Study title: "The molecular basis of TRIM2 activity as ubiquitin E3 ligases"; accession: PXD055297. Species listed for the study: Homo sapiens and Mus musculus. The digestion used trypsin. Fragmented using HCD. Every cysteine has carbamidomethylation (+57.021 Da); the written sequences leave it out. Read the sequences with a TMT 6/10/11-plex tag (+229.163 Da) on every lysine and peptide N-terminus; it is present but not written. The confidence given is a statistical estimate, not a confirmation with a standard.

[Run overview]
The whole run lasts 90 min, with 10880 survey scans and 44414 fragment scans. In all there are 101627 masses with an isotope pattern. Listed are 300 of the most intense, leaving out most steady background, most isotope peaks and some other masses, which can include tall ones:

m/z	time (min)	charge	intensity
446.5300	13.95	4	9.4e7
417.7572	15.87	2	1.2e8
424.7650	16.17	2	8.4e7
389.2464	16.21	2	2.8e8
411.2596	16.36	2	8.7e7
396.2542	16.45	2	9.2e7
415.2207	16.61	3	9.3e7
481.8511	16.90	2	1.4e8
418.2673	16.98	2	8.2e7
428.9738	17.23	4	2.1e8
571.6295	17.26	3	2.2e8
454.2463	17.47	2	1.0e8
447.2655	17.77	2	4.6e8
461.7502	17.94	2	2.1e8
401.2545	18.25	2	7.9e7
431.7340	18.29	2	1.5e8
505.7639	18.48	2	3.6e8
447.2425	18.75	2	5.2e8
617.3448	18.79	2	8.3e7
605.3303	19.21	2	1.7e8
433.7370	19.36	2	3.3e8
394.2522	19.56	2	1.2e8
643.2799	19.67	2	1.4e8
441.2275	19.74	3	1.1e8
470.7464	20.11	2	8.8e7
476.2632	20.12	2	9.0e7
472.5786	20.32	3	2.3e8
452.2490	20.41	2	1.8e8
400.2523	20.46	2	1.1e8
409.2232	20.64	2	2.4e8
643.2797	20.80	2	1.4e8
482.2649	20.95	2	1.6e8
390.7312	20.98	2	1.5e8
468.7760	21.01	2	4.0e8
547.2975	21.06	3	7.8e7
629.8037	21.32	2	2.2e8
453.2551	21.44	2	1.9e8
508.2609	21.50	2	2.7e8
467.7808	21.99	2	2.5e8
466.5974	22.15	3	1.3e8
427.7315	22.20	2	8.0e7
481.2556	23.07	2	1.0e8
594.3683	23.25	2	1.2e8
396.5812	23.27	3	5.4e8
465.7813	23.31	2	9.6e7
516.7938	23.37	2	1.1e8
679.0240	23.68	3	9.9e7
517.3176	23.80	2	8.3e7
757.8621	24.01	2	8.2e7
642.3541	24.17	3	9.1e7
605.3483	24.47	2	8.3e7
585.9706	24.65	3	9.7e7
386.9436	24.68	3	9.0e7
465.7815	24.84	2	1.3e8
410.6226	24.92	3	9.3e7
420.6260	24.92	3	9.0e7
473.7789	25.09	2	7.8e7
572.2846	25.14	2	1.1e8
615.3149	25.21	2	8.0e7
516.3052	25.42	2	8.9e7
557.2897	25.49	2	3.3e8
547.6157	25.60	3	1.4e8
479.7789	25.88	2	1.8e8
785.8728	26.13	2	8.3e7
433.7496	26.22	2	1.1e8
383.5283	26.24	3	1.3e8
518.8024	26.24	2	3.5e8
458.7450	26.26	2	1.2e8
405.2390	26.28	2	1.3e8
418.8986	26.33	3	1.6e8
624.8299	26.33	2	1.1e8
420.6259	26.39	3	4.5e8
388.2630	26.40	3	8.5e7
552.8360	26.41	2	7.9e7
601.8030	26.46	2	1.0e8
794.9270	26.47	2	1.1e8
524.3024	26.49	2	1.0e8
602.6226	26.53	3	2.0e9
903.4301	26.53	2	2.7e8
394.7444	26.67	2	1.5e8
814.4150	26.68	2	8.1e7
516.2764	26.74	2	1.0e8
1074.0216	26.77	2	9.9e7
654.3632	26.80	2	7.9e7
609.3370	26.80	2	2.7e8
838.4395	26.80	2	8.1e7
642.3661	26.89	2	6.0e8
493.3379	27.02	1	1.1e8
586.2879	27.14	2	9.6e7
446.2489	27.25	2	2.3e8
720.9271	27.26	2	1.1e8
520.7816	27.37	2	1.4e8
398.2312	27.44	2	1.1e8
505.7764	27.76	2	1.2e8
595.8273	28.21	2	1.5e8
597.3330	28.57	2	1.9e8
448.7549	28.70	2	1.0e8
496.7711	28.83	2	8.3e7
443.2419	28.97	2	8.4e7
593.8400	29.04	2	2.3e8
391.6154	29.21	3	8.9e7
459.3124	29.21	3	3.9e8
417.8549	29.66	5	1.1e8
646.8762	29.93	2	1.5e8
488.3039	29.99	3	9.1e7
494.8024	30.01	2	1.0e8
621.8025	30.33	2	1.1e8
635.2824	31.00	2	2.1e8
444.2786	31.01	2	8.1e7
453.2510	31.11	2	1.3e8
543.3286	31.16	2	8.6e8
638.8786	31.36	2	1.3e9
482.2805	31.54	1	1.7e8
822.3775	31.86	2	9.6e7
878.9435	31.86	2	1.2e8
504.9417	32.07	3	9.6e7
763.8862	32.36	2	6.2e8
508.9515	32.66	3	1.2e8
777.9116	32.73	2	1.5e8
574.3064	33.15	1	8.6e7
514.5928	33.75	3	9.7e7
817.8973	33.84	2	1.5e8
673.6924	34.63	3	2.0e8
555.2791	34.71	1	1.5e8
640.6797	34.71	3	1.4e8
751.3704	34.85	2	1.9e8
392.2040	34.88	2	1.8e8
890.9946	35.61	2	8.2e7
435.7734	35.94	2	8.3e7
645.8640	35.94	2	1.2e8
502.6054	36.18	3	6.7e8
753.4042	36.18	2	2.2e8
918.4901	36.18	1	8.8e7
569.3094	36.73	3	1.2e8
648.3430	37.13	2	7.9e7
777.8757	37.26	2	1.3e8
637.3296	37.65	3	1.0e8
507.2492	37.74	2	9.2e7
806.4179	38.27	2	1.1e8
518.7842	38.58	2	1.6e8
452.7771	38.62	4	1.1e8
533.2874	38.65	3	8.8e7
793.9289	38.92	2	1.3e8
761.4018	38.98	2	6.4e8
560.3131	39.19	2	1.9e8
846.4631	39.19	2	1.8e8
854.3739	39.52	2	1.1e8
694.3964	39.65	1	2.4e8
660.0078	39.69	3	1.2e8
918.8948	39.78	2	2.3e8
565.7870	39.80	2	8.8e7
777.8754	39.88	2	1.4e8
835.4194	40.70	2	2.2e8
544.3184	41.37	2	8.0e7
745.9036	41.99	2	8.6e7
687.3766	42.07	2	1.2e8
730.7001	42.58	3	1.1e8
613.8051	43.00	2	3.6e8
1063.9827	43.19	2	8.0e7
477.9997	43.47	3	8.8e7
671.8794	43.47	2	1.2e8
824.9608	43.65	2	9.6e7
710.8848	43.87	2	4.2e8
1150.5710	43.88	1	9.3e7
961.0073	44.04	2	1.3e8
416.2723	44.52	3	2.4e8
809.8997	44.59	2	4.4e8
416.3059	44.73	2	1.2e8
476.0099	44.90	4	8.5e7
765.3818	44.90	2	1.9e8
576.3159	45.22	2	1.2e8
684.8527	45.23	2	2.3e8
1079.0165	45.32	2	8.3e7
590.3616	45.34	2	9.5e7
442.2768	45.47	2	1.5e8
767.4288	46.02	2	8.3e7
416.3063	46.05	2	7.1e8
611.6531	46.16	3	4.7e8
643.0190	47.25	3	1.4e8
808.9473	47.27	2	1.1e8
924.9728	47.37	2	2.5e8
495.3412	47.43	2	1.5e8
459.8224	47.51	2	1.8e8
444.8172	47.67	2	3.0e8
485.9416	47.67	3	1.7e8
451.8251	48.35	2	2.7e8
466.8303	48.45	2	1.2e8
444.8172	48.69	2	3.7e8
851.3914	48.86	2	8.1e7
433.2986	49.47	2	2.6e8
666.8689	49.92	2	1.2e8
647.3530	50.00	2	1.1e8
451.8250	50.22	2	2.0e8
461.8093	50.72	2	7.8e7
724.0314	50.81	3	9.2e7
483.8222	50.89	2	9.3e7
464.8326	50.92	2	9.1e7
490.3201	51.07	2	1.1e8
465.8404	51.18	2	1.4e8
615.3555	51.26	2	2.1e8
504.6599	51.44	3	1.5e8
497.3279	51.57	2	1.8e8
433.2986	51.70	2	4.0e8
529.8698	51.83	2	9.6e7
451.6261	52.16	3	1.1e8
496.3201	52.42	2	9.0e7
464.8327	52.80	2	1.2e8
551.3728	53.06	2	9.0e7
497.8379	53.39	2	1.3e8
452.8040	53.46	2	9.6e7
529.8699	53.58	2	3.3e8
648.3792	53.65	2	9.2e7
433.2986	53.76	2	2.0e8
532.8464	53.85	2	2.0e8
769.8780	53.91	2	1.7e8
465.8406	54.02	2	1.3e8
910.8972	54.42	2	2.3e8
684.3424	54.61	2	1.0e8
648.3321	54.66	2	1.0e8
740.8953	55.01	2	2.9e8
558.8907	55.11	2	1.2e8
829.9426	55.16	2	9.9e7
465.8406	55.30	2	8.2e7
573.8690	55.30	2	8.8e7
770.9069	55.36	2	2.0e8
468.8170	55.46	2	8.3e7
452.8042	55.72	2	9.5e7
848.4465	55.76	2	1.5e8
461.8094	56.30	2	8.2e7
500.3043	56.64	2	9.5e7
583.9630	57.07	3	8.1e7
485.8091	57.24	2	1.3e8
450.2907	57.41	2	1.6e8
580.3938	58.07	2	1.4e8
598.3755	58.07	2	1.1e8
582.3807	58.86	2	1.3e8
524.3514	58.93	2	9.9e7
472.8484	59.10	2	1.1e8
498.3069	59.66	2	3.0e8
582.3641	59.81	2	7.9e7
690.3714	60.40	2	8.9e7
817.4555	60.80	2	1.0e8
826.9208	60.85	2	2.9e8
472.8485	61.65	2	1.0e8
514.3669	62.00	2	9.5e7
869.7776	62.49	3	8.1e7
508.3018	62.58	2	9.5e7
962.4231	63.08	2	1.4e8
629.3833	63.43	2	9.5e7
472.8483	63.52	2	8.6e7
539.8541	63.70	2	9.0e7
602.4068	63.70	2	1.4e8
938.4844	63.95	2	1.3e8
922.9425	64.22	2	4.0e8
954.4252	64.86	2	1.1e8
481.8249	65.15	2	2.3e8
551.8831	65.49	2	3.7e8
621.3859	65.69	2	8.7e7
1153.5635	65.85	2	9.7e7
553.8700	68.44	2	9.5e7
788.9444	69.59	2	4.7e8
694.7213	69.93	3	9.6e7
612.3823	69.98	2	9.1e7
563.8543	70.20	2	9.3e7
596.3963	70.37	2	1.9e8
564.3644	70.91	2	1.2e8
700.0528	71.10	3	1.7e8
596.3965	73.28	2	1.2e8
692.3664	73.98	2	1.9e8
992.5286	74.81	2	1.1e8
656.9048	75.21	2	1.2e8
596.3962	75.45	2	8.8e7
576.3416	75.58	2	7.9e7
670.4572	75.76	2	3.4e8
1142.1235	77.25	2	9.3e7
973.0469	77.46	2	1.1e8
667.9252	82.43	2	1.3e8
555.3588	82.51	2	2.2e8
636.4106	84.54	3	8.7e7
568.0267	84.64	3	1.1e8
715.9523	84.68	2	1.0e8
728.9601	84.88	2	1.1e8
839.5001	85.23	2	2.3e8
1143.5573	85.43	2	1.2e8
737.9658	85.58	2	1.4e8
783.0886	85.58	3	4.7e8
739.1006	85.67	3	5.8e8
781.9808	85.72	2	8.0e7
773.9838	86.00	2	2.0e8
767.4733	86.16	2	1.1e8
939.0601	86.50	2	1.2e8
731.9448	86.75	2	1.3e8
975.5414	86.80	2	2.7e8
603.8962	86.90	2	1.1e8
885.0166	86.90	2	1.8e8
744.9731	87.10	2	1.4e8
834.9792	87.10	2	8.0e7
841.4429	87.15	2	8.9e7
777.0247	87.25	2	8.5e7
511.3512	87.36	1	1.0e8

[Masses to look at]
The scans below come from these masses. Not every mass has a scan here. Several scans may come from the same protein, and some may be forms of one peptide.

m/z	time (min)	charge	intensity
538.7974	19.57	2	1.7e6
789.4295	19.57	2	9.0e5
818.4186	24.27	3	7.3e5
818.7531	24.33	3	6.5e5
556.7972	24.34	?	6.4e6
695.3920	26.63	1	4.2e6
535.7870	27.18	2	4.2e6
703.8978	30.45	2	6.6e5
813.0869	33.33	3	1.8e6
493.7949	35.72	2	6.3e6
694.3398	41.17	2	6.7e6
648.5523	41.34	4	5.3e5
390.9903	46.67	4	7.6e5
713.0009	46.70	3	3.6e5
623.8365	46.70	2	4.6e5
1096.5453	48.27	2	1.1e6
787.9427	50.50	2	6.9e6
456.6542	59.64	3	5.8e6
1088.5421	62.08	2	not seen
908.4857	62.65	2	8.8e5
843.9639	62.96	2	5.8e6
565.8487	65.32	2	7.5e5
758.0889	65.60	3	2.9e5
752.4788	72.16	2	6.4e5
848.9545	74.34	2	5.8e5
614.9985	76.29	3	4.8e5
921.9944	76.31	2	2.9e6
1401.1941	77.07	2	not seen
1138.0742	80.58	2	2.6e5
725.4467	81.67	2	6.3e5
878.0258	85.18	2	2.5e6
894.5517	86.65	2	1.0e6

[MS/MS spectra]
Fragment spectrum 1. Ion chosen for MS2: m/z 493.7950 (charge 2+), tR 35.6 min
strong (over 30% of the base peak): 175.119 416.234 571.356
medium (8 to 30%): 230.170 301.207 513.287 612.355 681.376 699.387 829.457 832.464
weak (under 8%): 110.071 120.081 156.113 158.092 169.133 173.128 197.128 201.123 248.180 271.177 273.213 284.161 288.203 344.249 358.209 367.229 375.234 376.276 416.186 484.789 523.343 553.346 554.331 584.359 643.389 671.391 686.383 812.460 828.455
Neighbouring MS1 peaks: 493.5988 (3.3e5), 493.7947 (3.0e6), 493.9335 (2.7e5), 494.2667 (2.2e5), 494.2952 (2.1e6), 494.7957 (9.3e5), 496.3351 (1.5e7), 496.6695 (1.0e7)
Labelled peaks: y1 at 175.119, y2 at 288.203, y3 at 375.234, y5 at 571.356, y6 at 686.383, b1 at 301.207, b2 at 416.234, b3 at 513.287, b4 at 612.355, b5 at 699.387, y1-17 at 158.092, y2-17 at 271.177, y3-17 at 358.209, y5-18 at 553.346, y5-17 at 554.331, b5-18 at 681.376, a1 at 273.213, a4 at 584.359, a5 at 671.391, precursor-18^2 at 484.789, internal-PV-28 at 169.133, internal-SL-28 at 173.128, internal-PV at 197.128, internal-SL at 201.123, internal-PVS at 284.161, tag ion at 230.170
Sequence: ADPVSLR (near certain, 99%)
Protein: G protein-regulated inducer of neurite outgrowth 1 (Gprin1, Q3UNH4)

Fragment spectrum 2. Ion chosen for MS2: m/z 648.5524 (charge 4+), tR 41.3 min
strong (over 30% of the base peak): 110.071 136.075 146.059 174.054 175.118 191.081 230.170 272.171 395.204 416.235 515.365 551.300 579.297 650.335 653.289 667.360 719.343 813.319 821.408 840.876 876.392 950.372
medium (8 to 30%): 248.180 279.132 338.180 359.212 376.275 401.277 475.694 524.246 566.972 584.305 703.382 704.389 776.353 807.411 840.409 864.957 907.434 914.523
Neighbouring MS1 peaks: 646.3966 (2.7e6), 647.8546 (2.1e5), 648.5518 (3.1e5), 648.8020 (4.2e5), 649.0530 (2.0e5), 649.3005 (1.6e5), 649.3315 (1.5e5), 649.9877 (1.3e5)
Labelled peaks: y1 at 175.118, y3 at 395.204, y4 at 524.246, y5 at 653.289, y6 at 813.319, y7 at 950.372, y7^2 at 475.694, y10^2 at 776.353, y11^2 at 840.876, y12^2 at 876.392, b1 at 359.212, b2 at 416.235, b3 at 579.297, b4 at 650.335, b5 at 840.409, b10^2 at 821.408, a3 at 551.300, immonium H at 110.071, immonium Y at 136.075, tag ion at 230.170
Sequence: EGYAW(+3.99)AEDKEHCEEYGR (very likely, 90%)
Protein: RNA-splicing ligase RtcB homolog (Rtcb, Q99LF4)

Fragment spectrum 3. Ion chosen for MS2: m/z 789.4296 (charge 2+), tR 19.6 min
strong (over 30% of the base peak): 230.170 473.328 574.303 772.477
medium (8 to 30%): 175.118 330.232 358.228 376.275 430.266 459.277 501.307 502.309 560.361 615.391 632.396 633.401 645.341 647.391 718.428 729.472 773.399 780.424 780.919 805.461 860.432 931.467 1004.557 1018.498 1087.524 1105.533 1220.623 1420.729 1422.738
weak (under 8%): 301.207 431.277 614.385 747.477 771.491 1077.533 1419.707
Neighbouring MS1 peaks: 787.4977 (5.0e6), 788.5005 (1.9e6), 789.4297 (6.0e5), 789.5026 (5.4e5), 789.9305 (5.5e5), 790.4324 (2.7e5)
Labelled peaks: y1 at 376.275, y2 at 473.328, y3 at 560.361, y4 at 647.391, y5 at 718.428, y6 at 805.461, y8 at 1004.557, y10 at 1220.623, b1 at 358.228, b2 at 459.277, b3 at 574.303, b4 at 645.341, b5 at 773.399, b6 at 860.432, b7 at 931.467, b8 at 1018.498, b9 at 1105.533, b9-18 at 1087.524, a1 at 330.232, a2 at 431.277, a9 at 1077.533, precursor-18^2 at 780.424, precursor-17^2 at 780.919, tag ion at 230.170
Sequence: QTDAQSASSPK (near certain, 99%)
Protein: Glutamate receptor-interacting protein 1 (Grip1, Q925T6)

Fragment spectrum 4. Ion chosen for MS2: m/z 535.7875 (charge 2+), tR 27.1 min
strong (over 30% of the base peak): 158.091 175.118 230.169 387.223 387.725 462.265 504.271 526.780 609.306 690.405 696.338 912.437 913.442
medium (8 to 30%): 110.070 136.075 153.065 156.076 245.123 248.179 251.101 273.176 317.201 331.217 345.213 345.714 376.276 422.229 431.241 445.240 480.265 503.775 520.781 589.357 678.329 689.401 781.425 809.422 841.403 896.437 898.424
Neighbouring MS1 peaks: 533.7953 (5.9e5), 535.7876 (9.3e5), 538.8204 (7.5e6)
Labelled peaks: y1 at 175.118, y4 at 462.265, b1 at 317.201, b2 at 480.265, b3 at 609.306, b4 at 696.338, b5 at 809.422, y1-17 at 158.091, y2-17 at 245.123, y4-17 at 445.240, b4-18 at 678.329, a5 at 781.425, precursor-18^2 at 526.780, immonium Y at 136.075, tag ion at 230.169
Sequence: SYESLSR (near certain, 99%)
Protein: F-box only protein 30 (Fbxo30, Q8BJL1)

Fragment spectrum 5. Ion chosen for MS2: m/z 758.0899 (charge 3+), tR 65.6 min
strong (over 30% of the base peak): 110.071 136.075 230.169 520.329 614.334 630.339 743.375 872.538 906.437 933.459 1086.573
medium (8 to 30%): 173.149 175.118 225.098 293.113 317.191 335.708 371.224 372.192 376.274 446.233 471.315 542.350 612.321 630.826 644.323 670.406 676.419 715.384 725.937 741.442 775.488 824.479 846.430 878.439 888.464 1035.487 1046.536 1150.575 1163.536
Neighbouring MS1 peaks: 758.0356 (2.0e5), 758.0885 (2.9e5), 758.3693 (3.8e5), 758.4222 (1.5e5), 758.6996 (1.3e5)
Labelled peaks: y1 at 376.274, y3 at 520.329, y5 at 676.419, y6 at 775.488, y7 at 872.538, b2 at 471.315, b3 at 542.350, b4 at 670.406, b5 at 741.442, b8 at 1150.575, b9^2 at 644.323, b6-64 at 824.479, b8-64 at 1086.573, immonium H at 110.071, tag ion at 230.169
Sequence: QLAQAM(+15.99)FDHIPVGVGSK (near certain, 99%)
Protein: RNA-splicing ligase RtcB homolog (Rtcb, Q99LF4)

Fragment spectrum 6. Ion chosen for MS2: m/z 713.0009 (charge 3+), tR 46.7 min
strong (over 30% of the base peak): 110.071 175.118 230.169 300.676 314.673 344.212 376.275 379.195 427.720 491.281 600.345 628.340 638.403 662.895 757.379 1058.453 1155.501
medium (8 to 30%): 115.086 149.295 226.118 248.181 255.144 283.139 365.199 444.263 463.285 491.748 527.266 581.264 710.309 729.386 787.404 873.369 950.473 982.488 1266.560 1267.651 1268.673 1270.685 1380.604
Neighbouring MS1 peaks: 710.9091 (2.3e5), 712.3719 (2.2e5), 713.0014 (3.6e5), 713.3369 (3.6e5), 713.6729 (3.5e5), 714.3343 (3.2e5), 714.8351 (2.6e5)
Labelled peaks: y1 at 175.118, y5 at 581.264, y6 at 710.309, y7 at 873.369, y9 at 1058.453, y10 at 1155.501, y12 at 1380.604, b1 at 344.212, b2 at 491.281, b3 at 628.340, b3^2 at 314.673, b4 at 757.379, b4^2 at 379.195, b5^2 at 427.720, b6 at 982.488, b6^2 at 491.748, a2 at 463.285, a3 at 600.345, a4 at 729.386, internal-PQ at 226.118, internal-QPG at 283.139, immonium H at 110.071, tag ion at 230.169
Sequence: NFHEPQPGQYEFSGDR (near certain, 99%)
Protein: Beta-galactosidase (Glb1, P23780)

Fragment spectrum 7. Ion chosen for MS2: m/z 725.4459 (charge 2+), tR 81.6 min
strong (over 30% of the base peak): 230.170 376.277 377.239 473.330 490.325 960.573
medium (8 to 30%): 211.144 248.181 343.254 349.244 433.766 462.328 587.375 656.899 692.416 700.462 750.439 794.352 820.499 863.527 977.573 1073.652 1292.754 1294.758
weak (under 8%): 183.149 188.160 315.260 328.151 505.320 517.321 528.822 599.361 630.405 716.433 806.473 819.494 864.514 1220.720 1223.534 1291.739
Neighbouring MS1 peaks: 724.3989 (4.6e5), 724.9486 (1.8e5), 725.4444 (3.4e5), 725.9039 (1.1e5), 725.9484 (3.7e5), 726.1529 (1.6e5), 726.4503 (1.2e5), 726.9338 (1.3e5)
Labelled peaks: y1 at 376.277, y2 at 473.330, y4 at 750.439, y6 at 960.573, y7 at 1073.652, b1 at 377.239, b2 at 490.325, b3 at 587.375, b4 at 700.462, b5 at 863.527, b6 at 977.573, y7-17^2 at 528.822, a1 at 349.244, a2 at 462.328, internal-LP-28 at 183.149, internal-LP at 211.144, tag ion at 230.170
Sequence: FLPIYNPK (near certain, 99%)
Protein: Unconventional myosin-IXa (Myo9a, Q8C170) (or a close relative)

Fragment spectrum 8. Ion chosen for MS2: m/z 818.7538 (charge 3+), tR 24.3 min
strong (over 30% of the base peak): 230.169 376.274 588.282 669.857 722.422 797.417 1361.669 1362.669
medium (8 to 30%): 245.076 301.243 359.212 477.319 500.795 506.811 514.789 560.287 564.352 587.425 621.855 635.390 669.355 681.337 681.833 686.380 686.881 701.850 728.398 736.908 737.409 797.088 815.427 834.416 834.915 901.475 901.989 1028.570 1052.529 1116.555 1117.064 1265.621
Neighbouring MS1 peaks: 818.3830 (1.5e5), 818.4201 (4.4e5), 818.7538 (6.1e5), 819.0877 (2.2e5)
Labelled peaks: y1 at 376.274, y2 at 477.319, y3 at 564.352, y4 at 635.390, y5 at 722.422, y8 at 1052.529, y11 at 1361.669, y11^2 at 681.337, b1 at 359.212, b3 at 588.282, b5-64 at 1028.570, a3 at 560.287, precursor-64^3 at 797.088, tag ion at 230.169, y11^2 M+1 at 681.833, precursor-64^3 M+1 at 797.417, y11 M+1 at 1362.669
Sequence: ENDM(+15.99)KPPDNTDSASTK selected as M+1 (near certain, 99%)
Protein: G protein-regulated inducer of neurite outgrowth 1 (Gprin1, Q3UNH4)

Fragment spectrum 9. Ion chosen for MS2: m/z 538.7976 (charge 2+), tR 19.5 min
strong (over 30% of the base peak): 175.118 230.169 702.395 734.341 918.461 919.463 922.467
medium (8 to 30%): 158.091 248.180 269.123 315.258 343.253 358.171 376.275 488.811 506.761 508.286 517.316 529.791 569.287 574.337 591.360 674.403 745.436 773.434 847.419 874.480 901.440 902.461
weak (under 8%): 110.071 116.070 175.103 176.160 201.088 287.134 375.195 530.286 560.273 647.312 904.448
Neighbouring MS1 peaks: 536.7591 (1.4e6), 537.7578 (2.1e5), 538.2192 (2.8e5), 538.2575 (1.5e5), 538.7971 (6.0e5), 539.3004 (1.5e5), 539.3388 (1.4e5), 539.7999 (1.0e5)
Labelled peaks: y1 at 175.118, y3 at 375.195, y5 at 560.273, y6 at 647.312, y7 at 734.341, b1 at 343.253, b3 at 517.316, b4 at 574.337, b5 at 702.395, b6 at 773.434, y1-17 at 158.091, y2-17 at 287.134, y3-17 at 358.171, a1 at 315.258, a5 at 674.403, a6 at 745.436, precursor-18^2 at 529.791, precursor-17^2 at 530.286, internal-AE at 201.088, tag ion at 230.169
Sequence: LSSGQAER (near certain, 99%)
Protein: G protein-regulated inducer of neurite outgrowth 1 (Gprin1, Q3UNH4)

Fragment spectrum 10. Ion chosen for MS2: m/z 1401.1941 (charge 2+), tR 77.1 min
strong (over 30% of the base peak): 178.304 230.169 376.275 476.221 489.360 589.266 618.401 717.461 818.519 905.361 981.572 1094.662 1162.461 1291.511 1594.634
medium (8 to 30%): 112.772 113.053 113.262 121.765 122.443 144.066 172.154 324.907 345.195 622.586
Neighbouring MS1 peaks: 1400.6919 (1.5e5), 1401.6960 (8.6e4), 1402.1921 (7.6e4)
Labelled peaks: y1 at 376.275, y2 at 489.360, y3 at 618.401, y4 at 717.461, y5 at 818.519, y6 at 981.572, y7 at 1094.662, b1 at 345.195, b3 at 589.266, b6 at 905.361, b8 at 1162.461, b9 at 1291.511, tag ion at 230.169
Sequence: DEDNSDEQESSGAIIYTVELK selected as M+1 (near certain, 99%)
Protein: Glutamate receptor-interacting protein 1 (Grip1, Q925T6)

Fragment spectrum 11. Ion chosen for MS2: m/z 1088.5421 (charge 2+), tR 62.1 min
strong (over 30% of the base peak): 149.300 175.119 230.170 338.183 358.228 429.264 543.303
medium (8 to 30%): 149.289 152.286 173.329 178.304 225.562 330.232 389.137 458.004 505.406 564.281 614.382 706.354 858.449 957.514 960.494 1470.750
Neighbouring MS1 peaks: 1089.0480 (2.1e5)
Labelled peaks: y1 at 175.119, y2 at 338.183, y4 at 564.281, y6 at 706.354, b1 at 358.228, b2 at 429.264, b3 at 543.303, b6 at 858.449, b7 at 957.514, b12 at 1470.750, a1 at 330.232, tag ion at 230.170
Sequence: QANVSEVMGPVEAAPEYR (very likely, 90%)
Protein: U4/U6 small nuclear ribonucleoprotein Prp31 (Prpf31, Q8CCF0)

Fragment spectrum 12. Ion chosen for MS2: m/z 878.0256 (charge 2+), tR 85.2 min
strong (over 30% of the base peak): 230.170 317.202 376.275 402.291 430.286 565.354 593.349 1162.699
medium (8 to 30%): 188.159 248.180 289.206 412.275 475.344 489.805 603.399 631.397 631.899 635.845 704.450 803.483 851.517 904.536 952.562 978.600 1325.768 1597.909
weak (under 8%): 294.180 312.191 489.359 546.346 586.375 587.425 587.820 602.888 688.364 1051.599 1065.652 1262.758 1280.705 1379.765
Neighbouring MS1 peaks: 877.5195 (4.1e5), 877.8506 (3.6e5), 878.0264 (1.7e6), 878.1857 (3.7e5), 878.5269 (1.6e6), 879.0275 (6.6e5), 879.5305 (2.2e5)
Labelled peaks: y1 at 376.275, y2 at 475.344, y3 at 603.399, y4 at 704.450, y5 at 851.517, y6 at 952.562, y7 at 1065.652, y8 at 1162.699, y9 at 1325.768, b1 at 317.202, b2 at 430.286, b3 at 593.349, b5 at 803.483, b6 at 904.536, b7 at 1051.599, b9 at 1280.705, b10 at 1379.765, y3-17 at 586.375, b2-18 at 412.275, a1 at 289.206, a2 at 402.291, a3 at 565.354, internal-PLT-18 at 294.180, internal-PLT at 312.191, internal-PLTFTQ at 688.364, tag ion at 230.170
Sequence: SLYPLTFTQVK (near certain, 99%)
Protein: Beta-galactosidase (Glb1, P23780)

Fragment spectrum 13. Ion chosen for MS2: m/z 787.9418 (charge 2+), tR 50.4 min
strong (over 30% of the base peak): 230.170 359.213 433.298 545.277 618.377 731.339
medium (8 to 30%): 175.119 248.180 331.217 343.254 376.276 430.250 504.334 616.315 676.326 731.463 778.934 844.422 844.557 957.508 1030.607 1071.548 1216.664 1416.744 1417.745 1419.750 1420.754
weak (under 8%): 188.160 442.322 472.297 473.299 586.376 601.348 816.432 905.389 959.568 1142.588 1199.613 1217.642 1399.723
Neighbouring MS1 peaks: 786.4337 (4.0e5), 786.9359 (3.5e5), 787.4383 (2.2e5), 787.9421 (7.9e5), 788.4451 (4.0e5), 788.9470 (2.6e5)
Labelled peaks: y1 at 376.276, y2 at 433.298, y3 at 504.334, y4 at 618.377, y5 at 731.463, y7 at 959.568, y8 at 1030.607, y10 at 1216.664, b1 at 359.213, b2 at 430.250, b3 at 545.277, b4 at 616.315, b5 at 731.339, b6 at 844.422, b7 at 957.508, b8 at 1071.548, b9 at 1142.588, b10 at 1199.613, y4-17 at 601.348, a1 at 331.217, a6 at 816.432, precursor-18^2 at 778.934, tag ion at 230.170
Sequence: EADADLINAGK (near certain, 99%)
Protein: Succinyl-CoA:3-ketoacid coenzyme A transferase 1, mitochondrial (Oxct1, Q9D0K2)

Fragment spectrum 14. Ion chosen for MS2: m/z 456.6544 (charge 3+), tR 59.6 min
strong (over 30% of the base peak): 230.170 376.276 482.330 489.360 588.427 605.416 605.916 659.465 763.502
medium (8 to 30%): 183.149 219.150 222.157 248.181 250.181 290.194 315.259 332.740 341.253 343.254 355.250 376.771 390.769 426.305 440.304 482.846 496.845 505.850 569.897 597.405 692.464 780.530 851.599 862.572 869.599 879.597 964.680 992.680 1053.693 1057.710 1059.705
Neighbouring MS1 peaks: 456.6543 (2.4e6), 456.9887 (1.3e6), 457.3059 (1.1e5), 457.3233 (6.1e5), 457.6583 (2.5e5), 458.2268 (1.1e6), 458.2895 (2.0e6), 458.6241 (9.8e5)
Labelled peaks: y1 at 376.276, y2 at 489.360, y3 at 588.427, y4 at 659.465, y6 at 869.599, b1 at 343.254, b2^2 at 250.181, b4^2 at 355.250, b5 at 780.530, b5^2 at 390.769, b6 at 879.597, b6^2 at 440.304, b7 at 992.680, b7^2 at 496.845, b2-17 at 482.330, b3-17^2 at 290.194, b4-17 at 692.464, b5-17 at 763.502, b6-17 at 862.572, a1 at 315.259, a6 at 851.599, tag ion at 230.170
Sequence: LRPIAVIK (near certain, 99%)
Protein: RNA-splicing ligase RtcB homolog (Rtcb, Q99LF4)

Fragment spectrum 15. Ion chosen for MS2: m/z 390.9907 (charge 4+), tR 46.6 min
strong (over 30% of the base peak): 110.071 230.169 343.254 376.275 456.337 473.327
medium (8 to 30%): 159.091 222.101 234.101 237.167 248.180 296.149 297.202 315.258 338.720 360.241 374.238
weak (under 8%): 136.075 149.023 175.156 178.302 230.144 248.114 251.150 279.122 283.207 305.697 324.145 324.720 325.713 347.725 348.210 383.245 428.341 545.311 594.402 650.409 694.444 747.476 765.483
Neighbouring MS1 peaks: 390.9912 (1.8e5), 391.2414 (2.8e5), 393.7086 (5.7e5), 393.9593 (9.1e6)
Labelled peaks: y1 at 376.275, y2 at 473.327, y2^2 at 237.167, y3^2 at 305.697, b1 at 343.254, b2 at 456.337, b3^2 at 297.202, b4 at 694.444, b4^2 at 347.725, b5 at 765.483, b5^2 at 383.245, b4-18^2 at 338.720, b5-18 at 747.476, b5-18^2 at 374.238, a1 at 315.258, a2 at 428.341, internal-LH at 251.150, internal-WH-28 at 296.149, internal-WH at 324.145, immonium H at 110.071, immonium W at 159.091, tag ion at 230.169
Sequence: ILHTAWHPK (near certain, 99%)
Protein: Serine/threonine-protein phosphatase 2A 55 kDa regulatory subunit B alpha isoform (Ppp2r2a, Q6P1F6)

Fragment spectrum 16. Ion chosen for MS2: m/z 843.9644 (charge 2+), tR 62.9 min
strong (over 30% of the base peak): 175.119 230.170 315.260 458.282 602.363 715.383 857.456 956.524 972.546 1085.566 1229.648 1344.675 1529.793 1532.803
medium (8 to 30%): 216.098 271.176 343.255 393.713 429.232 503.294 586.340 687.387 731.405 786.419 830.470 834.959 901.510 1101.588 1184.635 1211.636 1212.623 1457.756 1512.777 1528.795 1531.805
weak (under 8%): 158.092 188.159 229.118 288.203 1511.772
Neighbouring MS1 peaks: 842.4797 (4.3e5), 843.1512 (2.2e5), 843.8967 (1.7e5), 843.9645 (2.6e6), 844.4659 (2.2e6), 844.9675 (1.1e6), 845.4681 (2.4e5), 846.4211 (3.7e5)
Labelled peaks: y1 at 175.119, y2 at 288.203, y4 at 503.294, y5 at 602.363, y6 at 731.405, y7 at 830.470, y8 at 901.510, y9 at 972.546, y10 at 1101.588, y11 at 1229.648, y12 at 1344.675, b1 at 343.255, b2 at 458.282, b3 at 586.340, b4 at 715.383, b5 at 786.419, b6 at 857.456, b7 at 956.524, b8 at 1085.566, b9 at 1184.635, y1-17 at 158.092, y2-17 at 271.176, y11-18 at 1211.636, y11-17 at 1212.623, a1 at 315.260, a4 at 687.387, precursor-18^2 at 834.959, internal-SQ at 216.098, internal-VE at 229.118, tag ion at 230.170
Sequence: IDQEAAVEVSQLR (near certain, 99%)
Protein: Cytochrome b-c1 complex subunit Rieske, mitochondrial (Uqcrfs1, Q9CR68)

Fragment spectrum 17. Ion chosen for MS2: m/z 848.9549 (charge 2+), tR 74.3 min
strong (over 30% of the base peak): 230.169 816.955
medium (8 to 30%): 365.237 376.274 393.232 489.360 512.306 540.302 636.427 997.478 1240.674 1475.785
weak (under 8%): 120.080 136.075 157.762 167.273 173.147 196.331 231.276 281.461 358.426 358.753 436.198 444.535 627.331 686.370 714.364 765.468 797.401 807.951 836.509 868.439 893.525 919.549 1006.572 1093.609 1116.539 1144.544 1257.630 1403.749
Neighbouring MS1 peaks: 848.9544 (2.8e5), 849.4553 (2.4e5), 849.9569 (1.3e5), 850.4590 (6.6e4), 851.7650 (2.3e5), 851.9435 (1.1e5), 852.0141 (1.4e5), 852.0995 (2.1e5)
Labelled peaks: y1 at 376.274, y2 at 489.360, y3 at 636.427, y4 at 765.468, y5 at 836.509, b1 at 393.232, b2 at 540.302, b3 at 627.331, b4 at 714.364, y6-64 at 919.549, y7-64 at 1006.572, y8-64 at 1093.609, y9-64 at 1240.674, b5-64 at 797.401, b6-64 at 868.439, b7-64 at 997.478, b8-64 at 1144.544, b9-64 at 1257.630, a1 at 365.237, a2 at 512.306, a4 at 686.370, precursor-64^2 at 816.955, immonium F at 120.080, immonium Y at 136.075, tag ion at 230.169
Sequence: YFSSM(+15.99)AEFLK (near certain, 99%)
Protein: U4/U6 small nuclear ribonucleoprotein Prp31 (Prpf31, Q8CCF0)

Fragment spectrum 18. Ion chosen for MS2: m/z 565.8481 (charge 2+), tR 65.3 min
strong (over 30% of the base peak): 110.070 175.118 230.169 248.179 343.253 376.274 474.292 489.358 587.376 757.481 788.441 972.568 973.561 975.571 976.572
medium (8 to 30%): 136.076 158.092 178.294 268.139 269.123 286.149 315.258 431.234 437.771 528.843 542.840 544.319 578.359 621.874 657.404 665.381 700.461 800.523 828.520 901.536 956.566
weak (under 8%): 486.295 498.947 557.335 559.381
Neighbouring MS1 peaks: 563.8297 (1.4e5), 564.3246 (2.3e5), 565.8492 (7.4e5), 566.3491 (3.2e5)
Labelled peaks: y1 at 175.118, y4 at 431.234, y5 at 544.319, y6 at 657.404, y7 at 788.441, b1 at 343.253, b2 at 474.292, b3 at 587.376, b4 at 700.461, b5 at 757.481, b6 at 828.520, b7 at 956.566, y1-17 at 158.092, y2-17 at 286.149, a1 at 315.258, a3 at 559.381, a6 at 800.523, precursor-17^2 at 557.335, tag ion at 230.169
Sequence: IMLLGAQR (near certain, 99%)
Protein: U4/U6 small nuclear ribonucleoprotein Prp31 (Prpf31, Q8CCF0)

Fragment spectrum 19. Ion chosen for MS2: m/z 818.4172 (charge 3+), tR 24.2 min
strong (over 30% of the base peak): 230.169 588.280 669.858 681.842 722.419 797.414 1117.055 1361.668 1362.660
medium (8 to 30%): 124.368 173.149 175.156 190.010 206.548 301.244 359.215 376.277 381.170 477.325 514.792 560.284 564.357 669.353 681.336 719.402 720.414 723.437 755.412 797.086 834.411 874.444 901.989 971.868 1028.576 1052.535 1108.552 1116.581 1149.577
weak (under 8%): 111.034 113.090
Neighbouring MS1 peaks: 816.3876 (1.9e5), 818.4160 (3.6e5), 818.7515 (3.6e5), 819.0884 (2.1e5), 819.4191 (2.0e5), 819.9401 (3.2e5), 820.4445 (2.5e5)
Labelled peaks: y1 at 376.277, y2 at 477.325, y3 at 564.357, y5 at 722.419, y8 at 1052.535, y11 at 1361.668, y11^2 at 681.336, b1 at 359.215, b3 at 588.280, b5-64 at 1028.576, a3 at 560.284, precursor-64^3 at 797.086, tag ion at 230.169, y11 M+1 at 1362.660
Sequence: ENDM(+15.99)KPPDNTDSASTK (near certain, 99%)
Protein: G protein-regulated inducer of neurite outgrowth 1 (Gprin1, Q3UNH4)

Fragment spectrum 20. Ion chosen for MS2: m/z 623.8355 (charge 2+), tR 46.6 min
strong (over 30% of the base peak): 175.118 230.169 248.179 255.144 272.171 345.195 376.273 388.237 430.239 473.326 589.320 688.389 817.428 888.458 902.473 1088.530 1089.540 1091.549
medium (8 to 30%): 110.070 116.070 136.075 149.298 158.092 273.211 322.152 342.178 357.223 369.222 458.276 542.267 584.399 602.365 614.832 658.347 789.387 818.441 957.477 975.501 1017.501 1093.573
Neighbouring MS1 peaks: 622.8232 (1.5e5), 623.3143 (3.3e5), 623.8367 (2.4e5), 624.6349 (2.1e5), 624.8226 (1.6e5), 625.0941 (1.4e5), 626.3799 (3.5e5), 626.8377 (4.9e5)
Labelled peaks: y1 at 175.118, y2 at 272.171, y4 at 430.239, y6 at 658.347, y7 at 789.387, y8 at 902.473, b1 at 345.195, b2 at 458.276, b3 at 589.320, b4 at 688.389, b5 at 817.428, b6 at 888.458, b7 at 975.501, y1-17 at 158.092, y2-17 at 255.144, y3-17 at 342.178, b7-18 at 957.477, precursor-18^2 at 614.832, tag ion at 230.169
Sequence: DLMVEASPR (near certain, 99%)
Protein: Serine/threonine-protein phosphatase 2A 55 kDa regulatory subunit B alpha isoform (Ppp2r2a, Q6P1F6) (or a close relative)

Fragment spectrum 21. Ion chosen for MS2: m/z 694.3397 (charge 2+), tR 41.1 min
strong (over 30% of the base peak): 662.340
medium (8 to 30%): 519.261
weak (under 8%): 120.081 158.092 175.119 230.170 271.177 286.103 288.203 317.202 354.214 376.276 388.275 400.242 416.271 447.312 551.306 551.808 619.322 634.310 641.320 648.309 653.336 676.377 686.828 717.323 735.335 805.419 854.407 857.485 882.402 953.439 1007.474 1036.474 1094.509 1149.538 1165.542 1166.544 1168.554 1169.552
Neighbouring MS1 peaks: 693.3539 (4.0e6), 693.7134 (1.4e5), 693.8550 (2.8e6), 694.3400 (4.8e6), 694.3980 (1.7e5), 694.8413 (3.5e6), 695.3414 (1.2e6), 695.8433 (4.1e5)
Labelled peaks: y1 at 175.119, y2 at 288.203, b1 at 317.202, b3 at 519.261, b4 at 648.309, b5 at 735.335, b6 at 882.402, b7 at 953.439, y1-17 at 158.092, y2-17 at 271.177, y6-64 at 676.377, y7-64 at 805.419, y9-64 at 1007.474, b5-18 at 717.323, b8-64 at 1036.474, a6 at 854.407, precursor-64^2 at 662.340, immonium F at 120.081, tag ion at 230.170
Sequence: SSDESFAM(+15.99)IR (near certain, 99%)
Protein: Succinyl-CoA:3-ketoacid coenzyme A transferase 1, mitochondrial (Oxct1, Q9D0K2)

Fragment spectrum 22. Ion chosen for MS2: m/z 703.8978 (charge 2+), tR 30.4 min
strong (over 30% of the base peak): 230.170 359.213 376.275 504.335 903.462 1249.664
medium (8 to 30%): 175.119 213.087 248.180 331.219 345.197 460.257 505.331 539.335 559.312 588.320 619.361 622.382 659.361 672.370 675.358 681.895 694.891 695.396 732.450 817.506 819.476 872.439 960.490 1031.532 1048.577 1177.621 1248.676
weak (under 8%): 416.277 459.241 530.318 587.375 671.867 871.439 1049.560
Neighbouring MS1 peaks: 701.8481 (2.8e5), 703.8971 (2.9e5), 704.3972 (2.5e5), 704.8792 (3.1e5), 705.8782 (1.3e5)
Labelled peaks: y1 at 376.275, y3 at 504.335, y4 at 619.361, y5 at 732.450, y6 at 819.476, y8 at 1048.577, b1 at 359.213, b2 at 460.257, b3 at 588.320, b4 at 675.358, b6 at 903.462, b7 at 960.490, b8 at 1031.532, a1 at 331.219, precursor-18^2 at 694.891, tag ion at 230.170, precursor-18^2 M+1 at 695.396
Sequence: ETQSLDGAK (near certain, 99%)
Protein: WD repeat-containing protein 19 (Wdr19, Q3UGF1)

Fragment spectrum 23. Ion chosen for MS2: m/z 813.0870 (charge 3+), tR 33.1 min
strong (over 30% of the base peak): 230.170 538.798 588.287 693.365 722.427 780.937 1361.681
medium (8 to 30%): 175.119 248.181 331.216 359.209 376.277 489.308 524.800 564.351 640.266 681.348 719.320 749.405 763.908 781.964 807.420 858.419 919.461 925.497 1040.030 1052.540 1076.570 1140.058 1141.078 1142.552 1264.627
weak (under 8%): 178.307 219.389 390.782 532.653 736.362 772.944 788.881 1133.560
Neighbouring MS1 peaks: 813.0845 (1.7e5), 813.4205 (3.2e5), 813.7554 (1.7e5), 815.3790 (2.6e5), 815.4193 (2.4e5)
Relative to scan 19, the neutral mass is about 15.99 Da lighter. Recurring here: that scan's b1, b3, y1, y3, y5, y8, y11 and y11^2.
Labelled peaks: y1 at 376.277, y3 at 564.351, y5 at 722.427, y8 at 1052.540, y10 at 1264.627, y11 at 1361.681, y11^2 at 681.348, y13^2 at 925.497, y15^2 at 1040.030, b1 at 359.209, b3 at 588.287, b4 at 719.320, b5 at 1076.570, b5^2 at 538.798, b8^2 at 693.365, b11^2 at 858.419, a1 at 331.216, precursor-17^3 at 807.420, internal-MK at 489.308, tag ion at 230.170
Sequence: ENDMKPPDNTDSASTK (near certain, 99%)
Protein: G protein-regulated inducer of neurite outgrowth 1 (Gprin1, Q3UNH4)

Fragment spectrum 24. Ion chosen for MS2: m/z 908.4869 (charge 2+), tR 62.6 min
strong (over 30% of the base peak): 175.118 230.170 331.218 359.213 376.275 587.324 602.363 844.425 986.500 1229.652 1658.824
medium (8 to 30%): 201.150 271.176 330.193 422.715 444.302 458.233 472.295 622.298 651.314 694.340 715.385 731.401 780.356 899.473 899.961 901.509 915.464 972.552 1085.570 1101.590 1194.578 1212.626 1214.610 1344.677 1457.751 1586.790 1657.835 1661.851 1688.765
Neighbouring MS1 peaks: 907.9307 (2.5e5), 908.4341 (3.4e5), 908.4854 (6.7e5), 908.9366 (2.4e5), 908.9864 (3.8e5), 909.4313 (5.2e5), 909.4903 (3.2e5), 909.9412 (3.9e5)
Relative to scan 16, the neutral mass is about 129.05 Da heavier. The peaks in common include that scan's y1, y5, y6, y8, y9, y10, y11 and y12. Shifted by that mass: that scan's b1 to 472.295 (b2 here), b2 to 587.324 (b3 here), b3 to 715.385 (b4 here), b4 to 844.425 (b5 here), b5 to 915.464 (b6 here).
Labelled peaks: y1 at 175.118, y5 at 602.363, y6 at 731.401, y8 at 901.509, y9 at 972.552, y10 at 1101.590, y11 at 1229.652, y12 at 1344.677, y13 at 1457.751, b1 at 359.213, b2 at 472.295, b3 at 587.324, b4 at 715.385, b5 at 844.425, b6 at 915.464, b7 at 986.500, b8 at 1085.570, b9 at 1214.610, y2-17 at 271.176, y11-17 at 1212.626, a1 at 331.218, a2 at 444.302, precursor-18^2 at 899.473, tag ion at 230.170
Sequence: EIDQEAAVEVSQLR (near certain, 99%)
Protein: Cytochrome b-c1 complex subunit Rieske, mitochondrial (Uqcrfs1, Q9CR68)

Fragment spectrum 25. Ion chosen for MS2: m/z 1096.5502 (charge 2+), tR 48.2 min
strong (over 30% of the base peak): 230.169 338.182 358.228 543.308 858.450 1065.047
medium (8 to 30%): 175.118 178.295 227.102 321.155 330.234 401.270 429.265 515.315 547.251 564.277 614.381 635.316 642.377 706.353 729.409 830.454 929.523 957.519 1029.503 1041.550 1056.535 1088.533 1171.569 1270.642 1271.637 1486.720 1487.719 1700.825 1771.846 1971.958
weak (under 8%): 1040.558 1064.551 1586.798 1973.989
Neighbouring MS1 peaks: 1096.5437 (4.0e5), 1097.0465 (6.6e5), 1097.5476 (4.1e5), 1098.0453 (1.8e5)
Relative to scan 11, this peptide measures about 16.02 Da heavier. Shared peaks include that scan's b2, b3, b6, b7, y1, y2, y4 and y6.
Labelled peaks: y1 at 175.118, y2 at 338.182, y4 at 564.277, y5 at 635.316, y6 at 706.353, y10 at 1088.533, b1 at 358.228, b2 at 429.265, b3 at 543.308, b4 at 642.377, b5 at 729.409, b6 at 858.450, b7 at 957.519, y2-17 at 321.155, y4-17 at 547.251, y11-64 at 1171.569, y12-64 at 1270.642, y14-64 at 1486.720, b8-64 at 1040.558, a1 at 330.234, a2 at 401.270, a3 at 515.315, a4 at 614.381, a6 at 830.454, a7 at 929.523, precursor-64^2 at 1064.551, internal-PE at 227.102, tag ion at 230.169, y12-64 M+1 at 1271.637
Sequence: QANVSEVM(+15.99)GPVEAAPEYR (near certain, 99%)
Protein: U4/U6 small nuclear ribonucleoprotein Prp31 (Prpf31, Q8CCF0)

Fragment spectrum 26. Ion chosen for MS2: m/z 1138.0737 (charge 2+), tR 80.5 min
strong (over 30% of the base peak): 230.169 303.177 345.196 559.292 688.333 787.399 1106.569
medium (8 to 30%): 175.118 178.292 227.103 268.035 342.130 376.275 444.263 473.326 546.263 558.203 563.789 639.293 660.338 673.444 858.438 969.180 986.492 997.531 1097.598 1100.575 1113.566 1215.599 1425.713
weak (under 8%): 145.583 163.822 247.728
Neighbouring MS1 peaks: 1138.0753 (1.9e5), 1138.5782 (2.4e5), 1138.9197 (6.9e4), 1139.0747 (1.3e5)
Labelled peaks: y1 at 175.118, y2 at 303.177, y4 at 546.263, b1 at 345.196, b2 at 444.263, b3 at 559.292, b4 at 688.333, b5 at 787.399, b6 at 858.438, b7 at 986.492, a4 at 660.338, tag ion at 230.169
Sequence: DVDEVAQLDM(+15.99)ALALQDQR (near certain, 99%)
Protein: F-box only protein 30 (Fbxo30, Q8BJL1)

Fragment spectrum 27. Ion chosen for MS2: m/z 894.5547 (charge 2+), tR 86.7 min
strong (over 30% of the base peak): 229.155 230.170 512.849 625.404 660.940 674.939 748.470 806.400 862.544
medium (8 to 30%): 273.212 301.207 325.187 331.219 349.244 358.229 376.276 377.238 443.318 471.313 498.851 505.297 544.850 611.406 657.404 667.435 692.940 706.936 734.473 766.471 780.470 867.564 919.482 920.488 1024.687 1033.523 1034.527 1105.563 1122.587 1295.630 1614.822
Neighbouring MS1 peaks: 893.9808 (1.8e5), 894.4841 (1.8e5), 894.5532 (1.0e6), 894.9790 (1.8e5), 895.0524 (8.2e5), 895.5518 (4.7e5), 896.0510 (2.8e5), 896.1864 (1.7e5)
Labelled peaks: y1 at 376.276, b1 at 331.219, tag ion at 230.170
Sequence: TPVIAGGIFVIDK (toss-up, 60%) or another sequence or form (toss-up, 40%)
Protein: Polypeptide N-acetylgalactosaminyltransferase 16 (Galnt16, Q9JJ61), if the peptide is right

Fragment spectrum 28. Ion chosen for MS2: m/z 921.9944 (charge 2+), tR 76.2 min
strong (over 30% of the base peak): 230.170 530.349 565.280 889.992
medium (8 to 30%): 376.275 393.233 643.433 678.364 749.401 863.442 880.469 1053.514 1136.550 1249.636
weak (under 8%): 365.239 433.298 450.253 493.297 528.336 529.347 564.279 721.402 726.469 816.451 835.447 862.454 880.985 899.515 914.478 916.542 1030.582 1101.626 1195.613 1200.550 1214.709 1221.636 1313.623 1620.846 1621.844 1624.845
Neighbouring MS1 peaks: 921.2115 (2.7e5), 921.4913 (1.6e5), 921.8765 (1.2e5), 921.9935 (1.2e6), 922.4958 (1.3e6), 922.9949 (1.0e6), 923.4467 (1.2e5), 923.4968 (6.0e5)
Labelled peaks: y1 at 376.275, y2 at 433.298, y3 at 530.349, y4 at 643.433, b1 at 393.233, b2 at 450.253, b3 at 565.280, b4 at 678.364, b5 at 749.401, b6 at 863.442, b7 at 1053.514, b8 at 1200.550, b9 at 1313.623, y5-64 at 726.469, y6-64 at 916.542, y7-64 at 1030.582, y8-64 at 1101.626, y9-64 at 1214.709, b8-64 at 1136.550, b9-64 at 1249.636, a1 at 365.239, a5 at 721.402, a6 at 835.447, precursor-64^2 at 889.992, tag ion at 230.170
Sequence: YGDLANW(+3.99)M(+15.99)IPGK (very likely, 90%)
Protein: Succinyl-CoA:3-ketoacid coenzyme A transferase 1, mitochondrial (Oxct1, Q9D0K2) (or a close relative)

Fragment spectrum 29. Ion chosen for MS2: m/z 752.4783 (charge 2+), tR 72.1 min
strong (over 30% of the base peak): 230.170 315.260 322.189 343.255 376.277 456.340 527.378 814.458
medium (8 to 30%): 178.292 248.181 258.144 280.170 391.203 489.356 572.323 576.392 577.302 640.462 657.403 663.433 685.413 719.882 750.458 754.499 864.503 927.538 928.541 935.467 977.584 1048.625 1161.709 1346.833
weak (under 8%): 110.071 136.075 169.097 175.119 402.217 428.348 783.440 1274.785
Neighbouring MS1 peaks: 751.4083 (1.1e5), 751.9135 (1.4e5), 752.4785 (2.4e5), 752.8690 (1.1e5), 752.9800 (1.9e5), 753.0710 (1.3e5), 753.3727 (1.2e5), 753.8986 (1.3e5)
Labelled peaks: y1 at 376.277, y2 at 489.356, y3 at 576.392, y4 at 663.433, y5 at 750.458, y6 at 864.503, y7 at 977.584, y8 at 1048.625, y9 at 1161.709, b1 at 343.255, b2 at 456.340, b3 at 527.378, b4 at 640.462, b5 at 754.499, a1 at 315.260, a2 at 428.348, tag ion at 230.170
Sequence: ILAINSSSLK (near certain, 99%)
Protein: Glutamate receptor-interacting protein 1 (Grip1, Q925T6)

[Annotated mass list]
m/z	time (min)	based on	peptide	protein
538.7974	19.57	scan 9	LSSGQAER	Gprin1
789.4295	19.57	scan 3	QTDAQSASSPK	Grip1
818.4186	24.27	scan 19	ENDM(+15.99)KPPDNTDSASTK	Gprin1
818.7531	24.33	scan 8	ENDM(+15.99)KPPDNTDSASTK selected as M+1	Gprin1
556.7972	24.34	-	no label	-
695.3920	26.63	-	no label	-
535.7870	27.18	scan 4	SYESLSR	Fbxo30
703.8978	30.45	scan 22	ETQSLDGAK	Wdr19
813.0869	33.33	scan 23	ENDMKPPDNTDSASTK	Gprin1
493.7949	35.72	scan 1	ADPVSLR	Gprin1
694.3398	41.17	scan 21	SSDESFAM(+15.99)IR	Oxct1
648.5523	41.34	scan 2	EGYAW(+3.99)AEDKEHCEEYGR	Rtcb
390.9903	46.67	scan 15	ILHTAWHPK	Ppp2r2a
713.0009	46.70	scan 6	NFHEPQPGQYEFSGDR	Glb1
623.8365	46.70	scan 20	DLMVEASPR	Ppp2r2a (or a close relative)
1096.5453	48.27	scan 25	QANVSEVM(+15.99)GPVEAAPEYR	Prpf31
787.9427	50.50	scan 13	EADADLINAGK	Oxct1
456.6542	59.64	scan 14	LRPIAVIK	Rtcb
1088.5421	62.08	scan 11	QANVSEVMGPVEAAPEYR	Prpf31
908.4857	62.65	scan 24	EIDQEAAVEVSQLR	Uqcrfs1
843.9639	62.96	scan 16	IDQEAAVEVSQLR	Uqcrfs1
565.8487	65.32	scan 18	IMLLGAQR	Prpf31
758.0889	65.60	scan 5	QLAQAM(+15.99)FDHIPVGVGSK	Rtcb
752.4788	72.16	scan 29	ILAINSSSLK	Grip1
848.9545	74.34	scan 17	YFSSM(+15.99)AEFLK	Prpf31
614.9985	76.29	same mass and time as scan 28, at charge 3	YGDLANW(+3.99)M(+15.99)IPGK	Oxct1 (or a close relative)
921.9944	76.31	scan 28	YGDLANW(+3.99)M(+15.99)IPGK	Oxct1 (or a close relative)
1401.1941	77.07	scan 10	DEDNSDEQESSGAIIYTVELK selected as M+1	Grip1
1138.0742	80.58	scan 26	DVDEVAQLDM(+15.99)ALALQDQR	Fbxo30
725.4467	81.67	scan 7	FLPIYNPK	Myo9a (or a close relative)
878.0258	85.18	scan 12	SLYPLTFTQVK	Glb1
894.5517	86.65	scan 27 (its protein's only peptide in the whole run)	TPVIAGGIFVIDK (uncertain)	Galnt16, if the peptide is right (rests on one peptide)

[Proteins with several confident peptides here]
- Scans 1, 8, 9, 19 and 23: 3 peptides of G protein-regulated inducer of neurite outgrowth 1 (Gprin1, Q3UNH4). These scans cover residues 230-245, 357-363 and 376-383 of its 932 residues.
- Scans 2, 5 and 14: 3 peptides of RNA-splicing ligase RtcB homolog (Rtcb, Q99LF4). These scans cover residues 142-158, 182-198 and 497-504 of its 505 residues.
- Scans 3, 10 and 29: 3 peptides of Glutamate receptor-interacting protein 1 (Grip1, Q925T6). These scans cover residues 656-676, 719-728 and 753-763 of its 1127 residues.
- Scans 4 and 26: 2 peptides of F-box only protein 30 (Fbxo30, Q8BJL1). These scans cover residues 107-131 of its 746 residues.
- Scans 6 and 12: 2 peptides of Beta-galactosidase (Glb1, P23780). These scans cover residues 88-103 and 401-411 of its 647 residues.
- Scans 11, 17, 18 and 25: 3 peptides of U4/U6 small nuclear ribonucleoprotein Prp31 (Prpf31, Q8CCF0). These scans cover residues 74-91, 249-256 and 479-488 of its 499 residues.
- Scans 13, 21 and 28: 3 peptides of Succinyl-CoA:3-ketoacid coenzyme A transferase 1, mitochondrial (Oxct1, Q9D0K2). These scans cover residues 358-368, 381-390 and 407-418 of its 520 residues. 1 of the peptides could also come from a close relative.
- Scans 15 and 20: 2 peptides of Serine/threonine-protein phosphatase 2A 55 kDa regulatory subunit B alpha isoform (Ppp2r2a, Q6P1F6). These scans cover residues 161-169 and 419-427 of its 447 residues. 1 of the peptides could also come from a close relative.
- Scans 16 and 24: 2 peptides of Cytochrome b-c1 complex subunit Rieske, mitochondrial (Uqcrfs1, Q9CR68). These scans cover residues 183-196 of its 274 residues.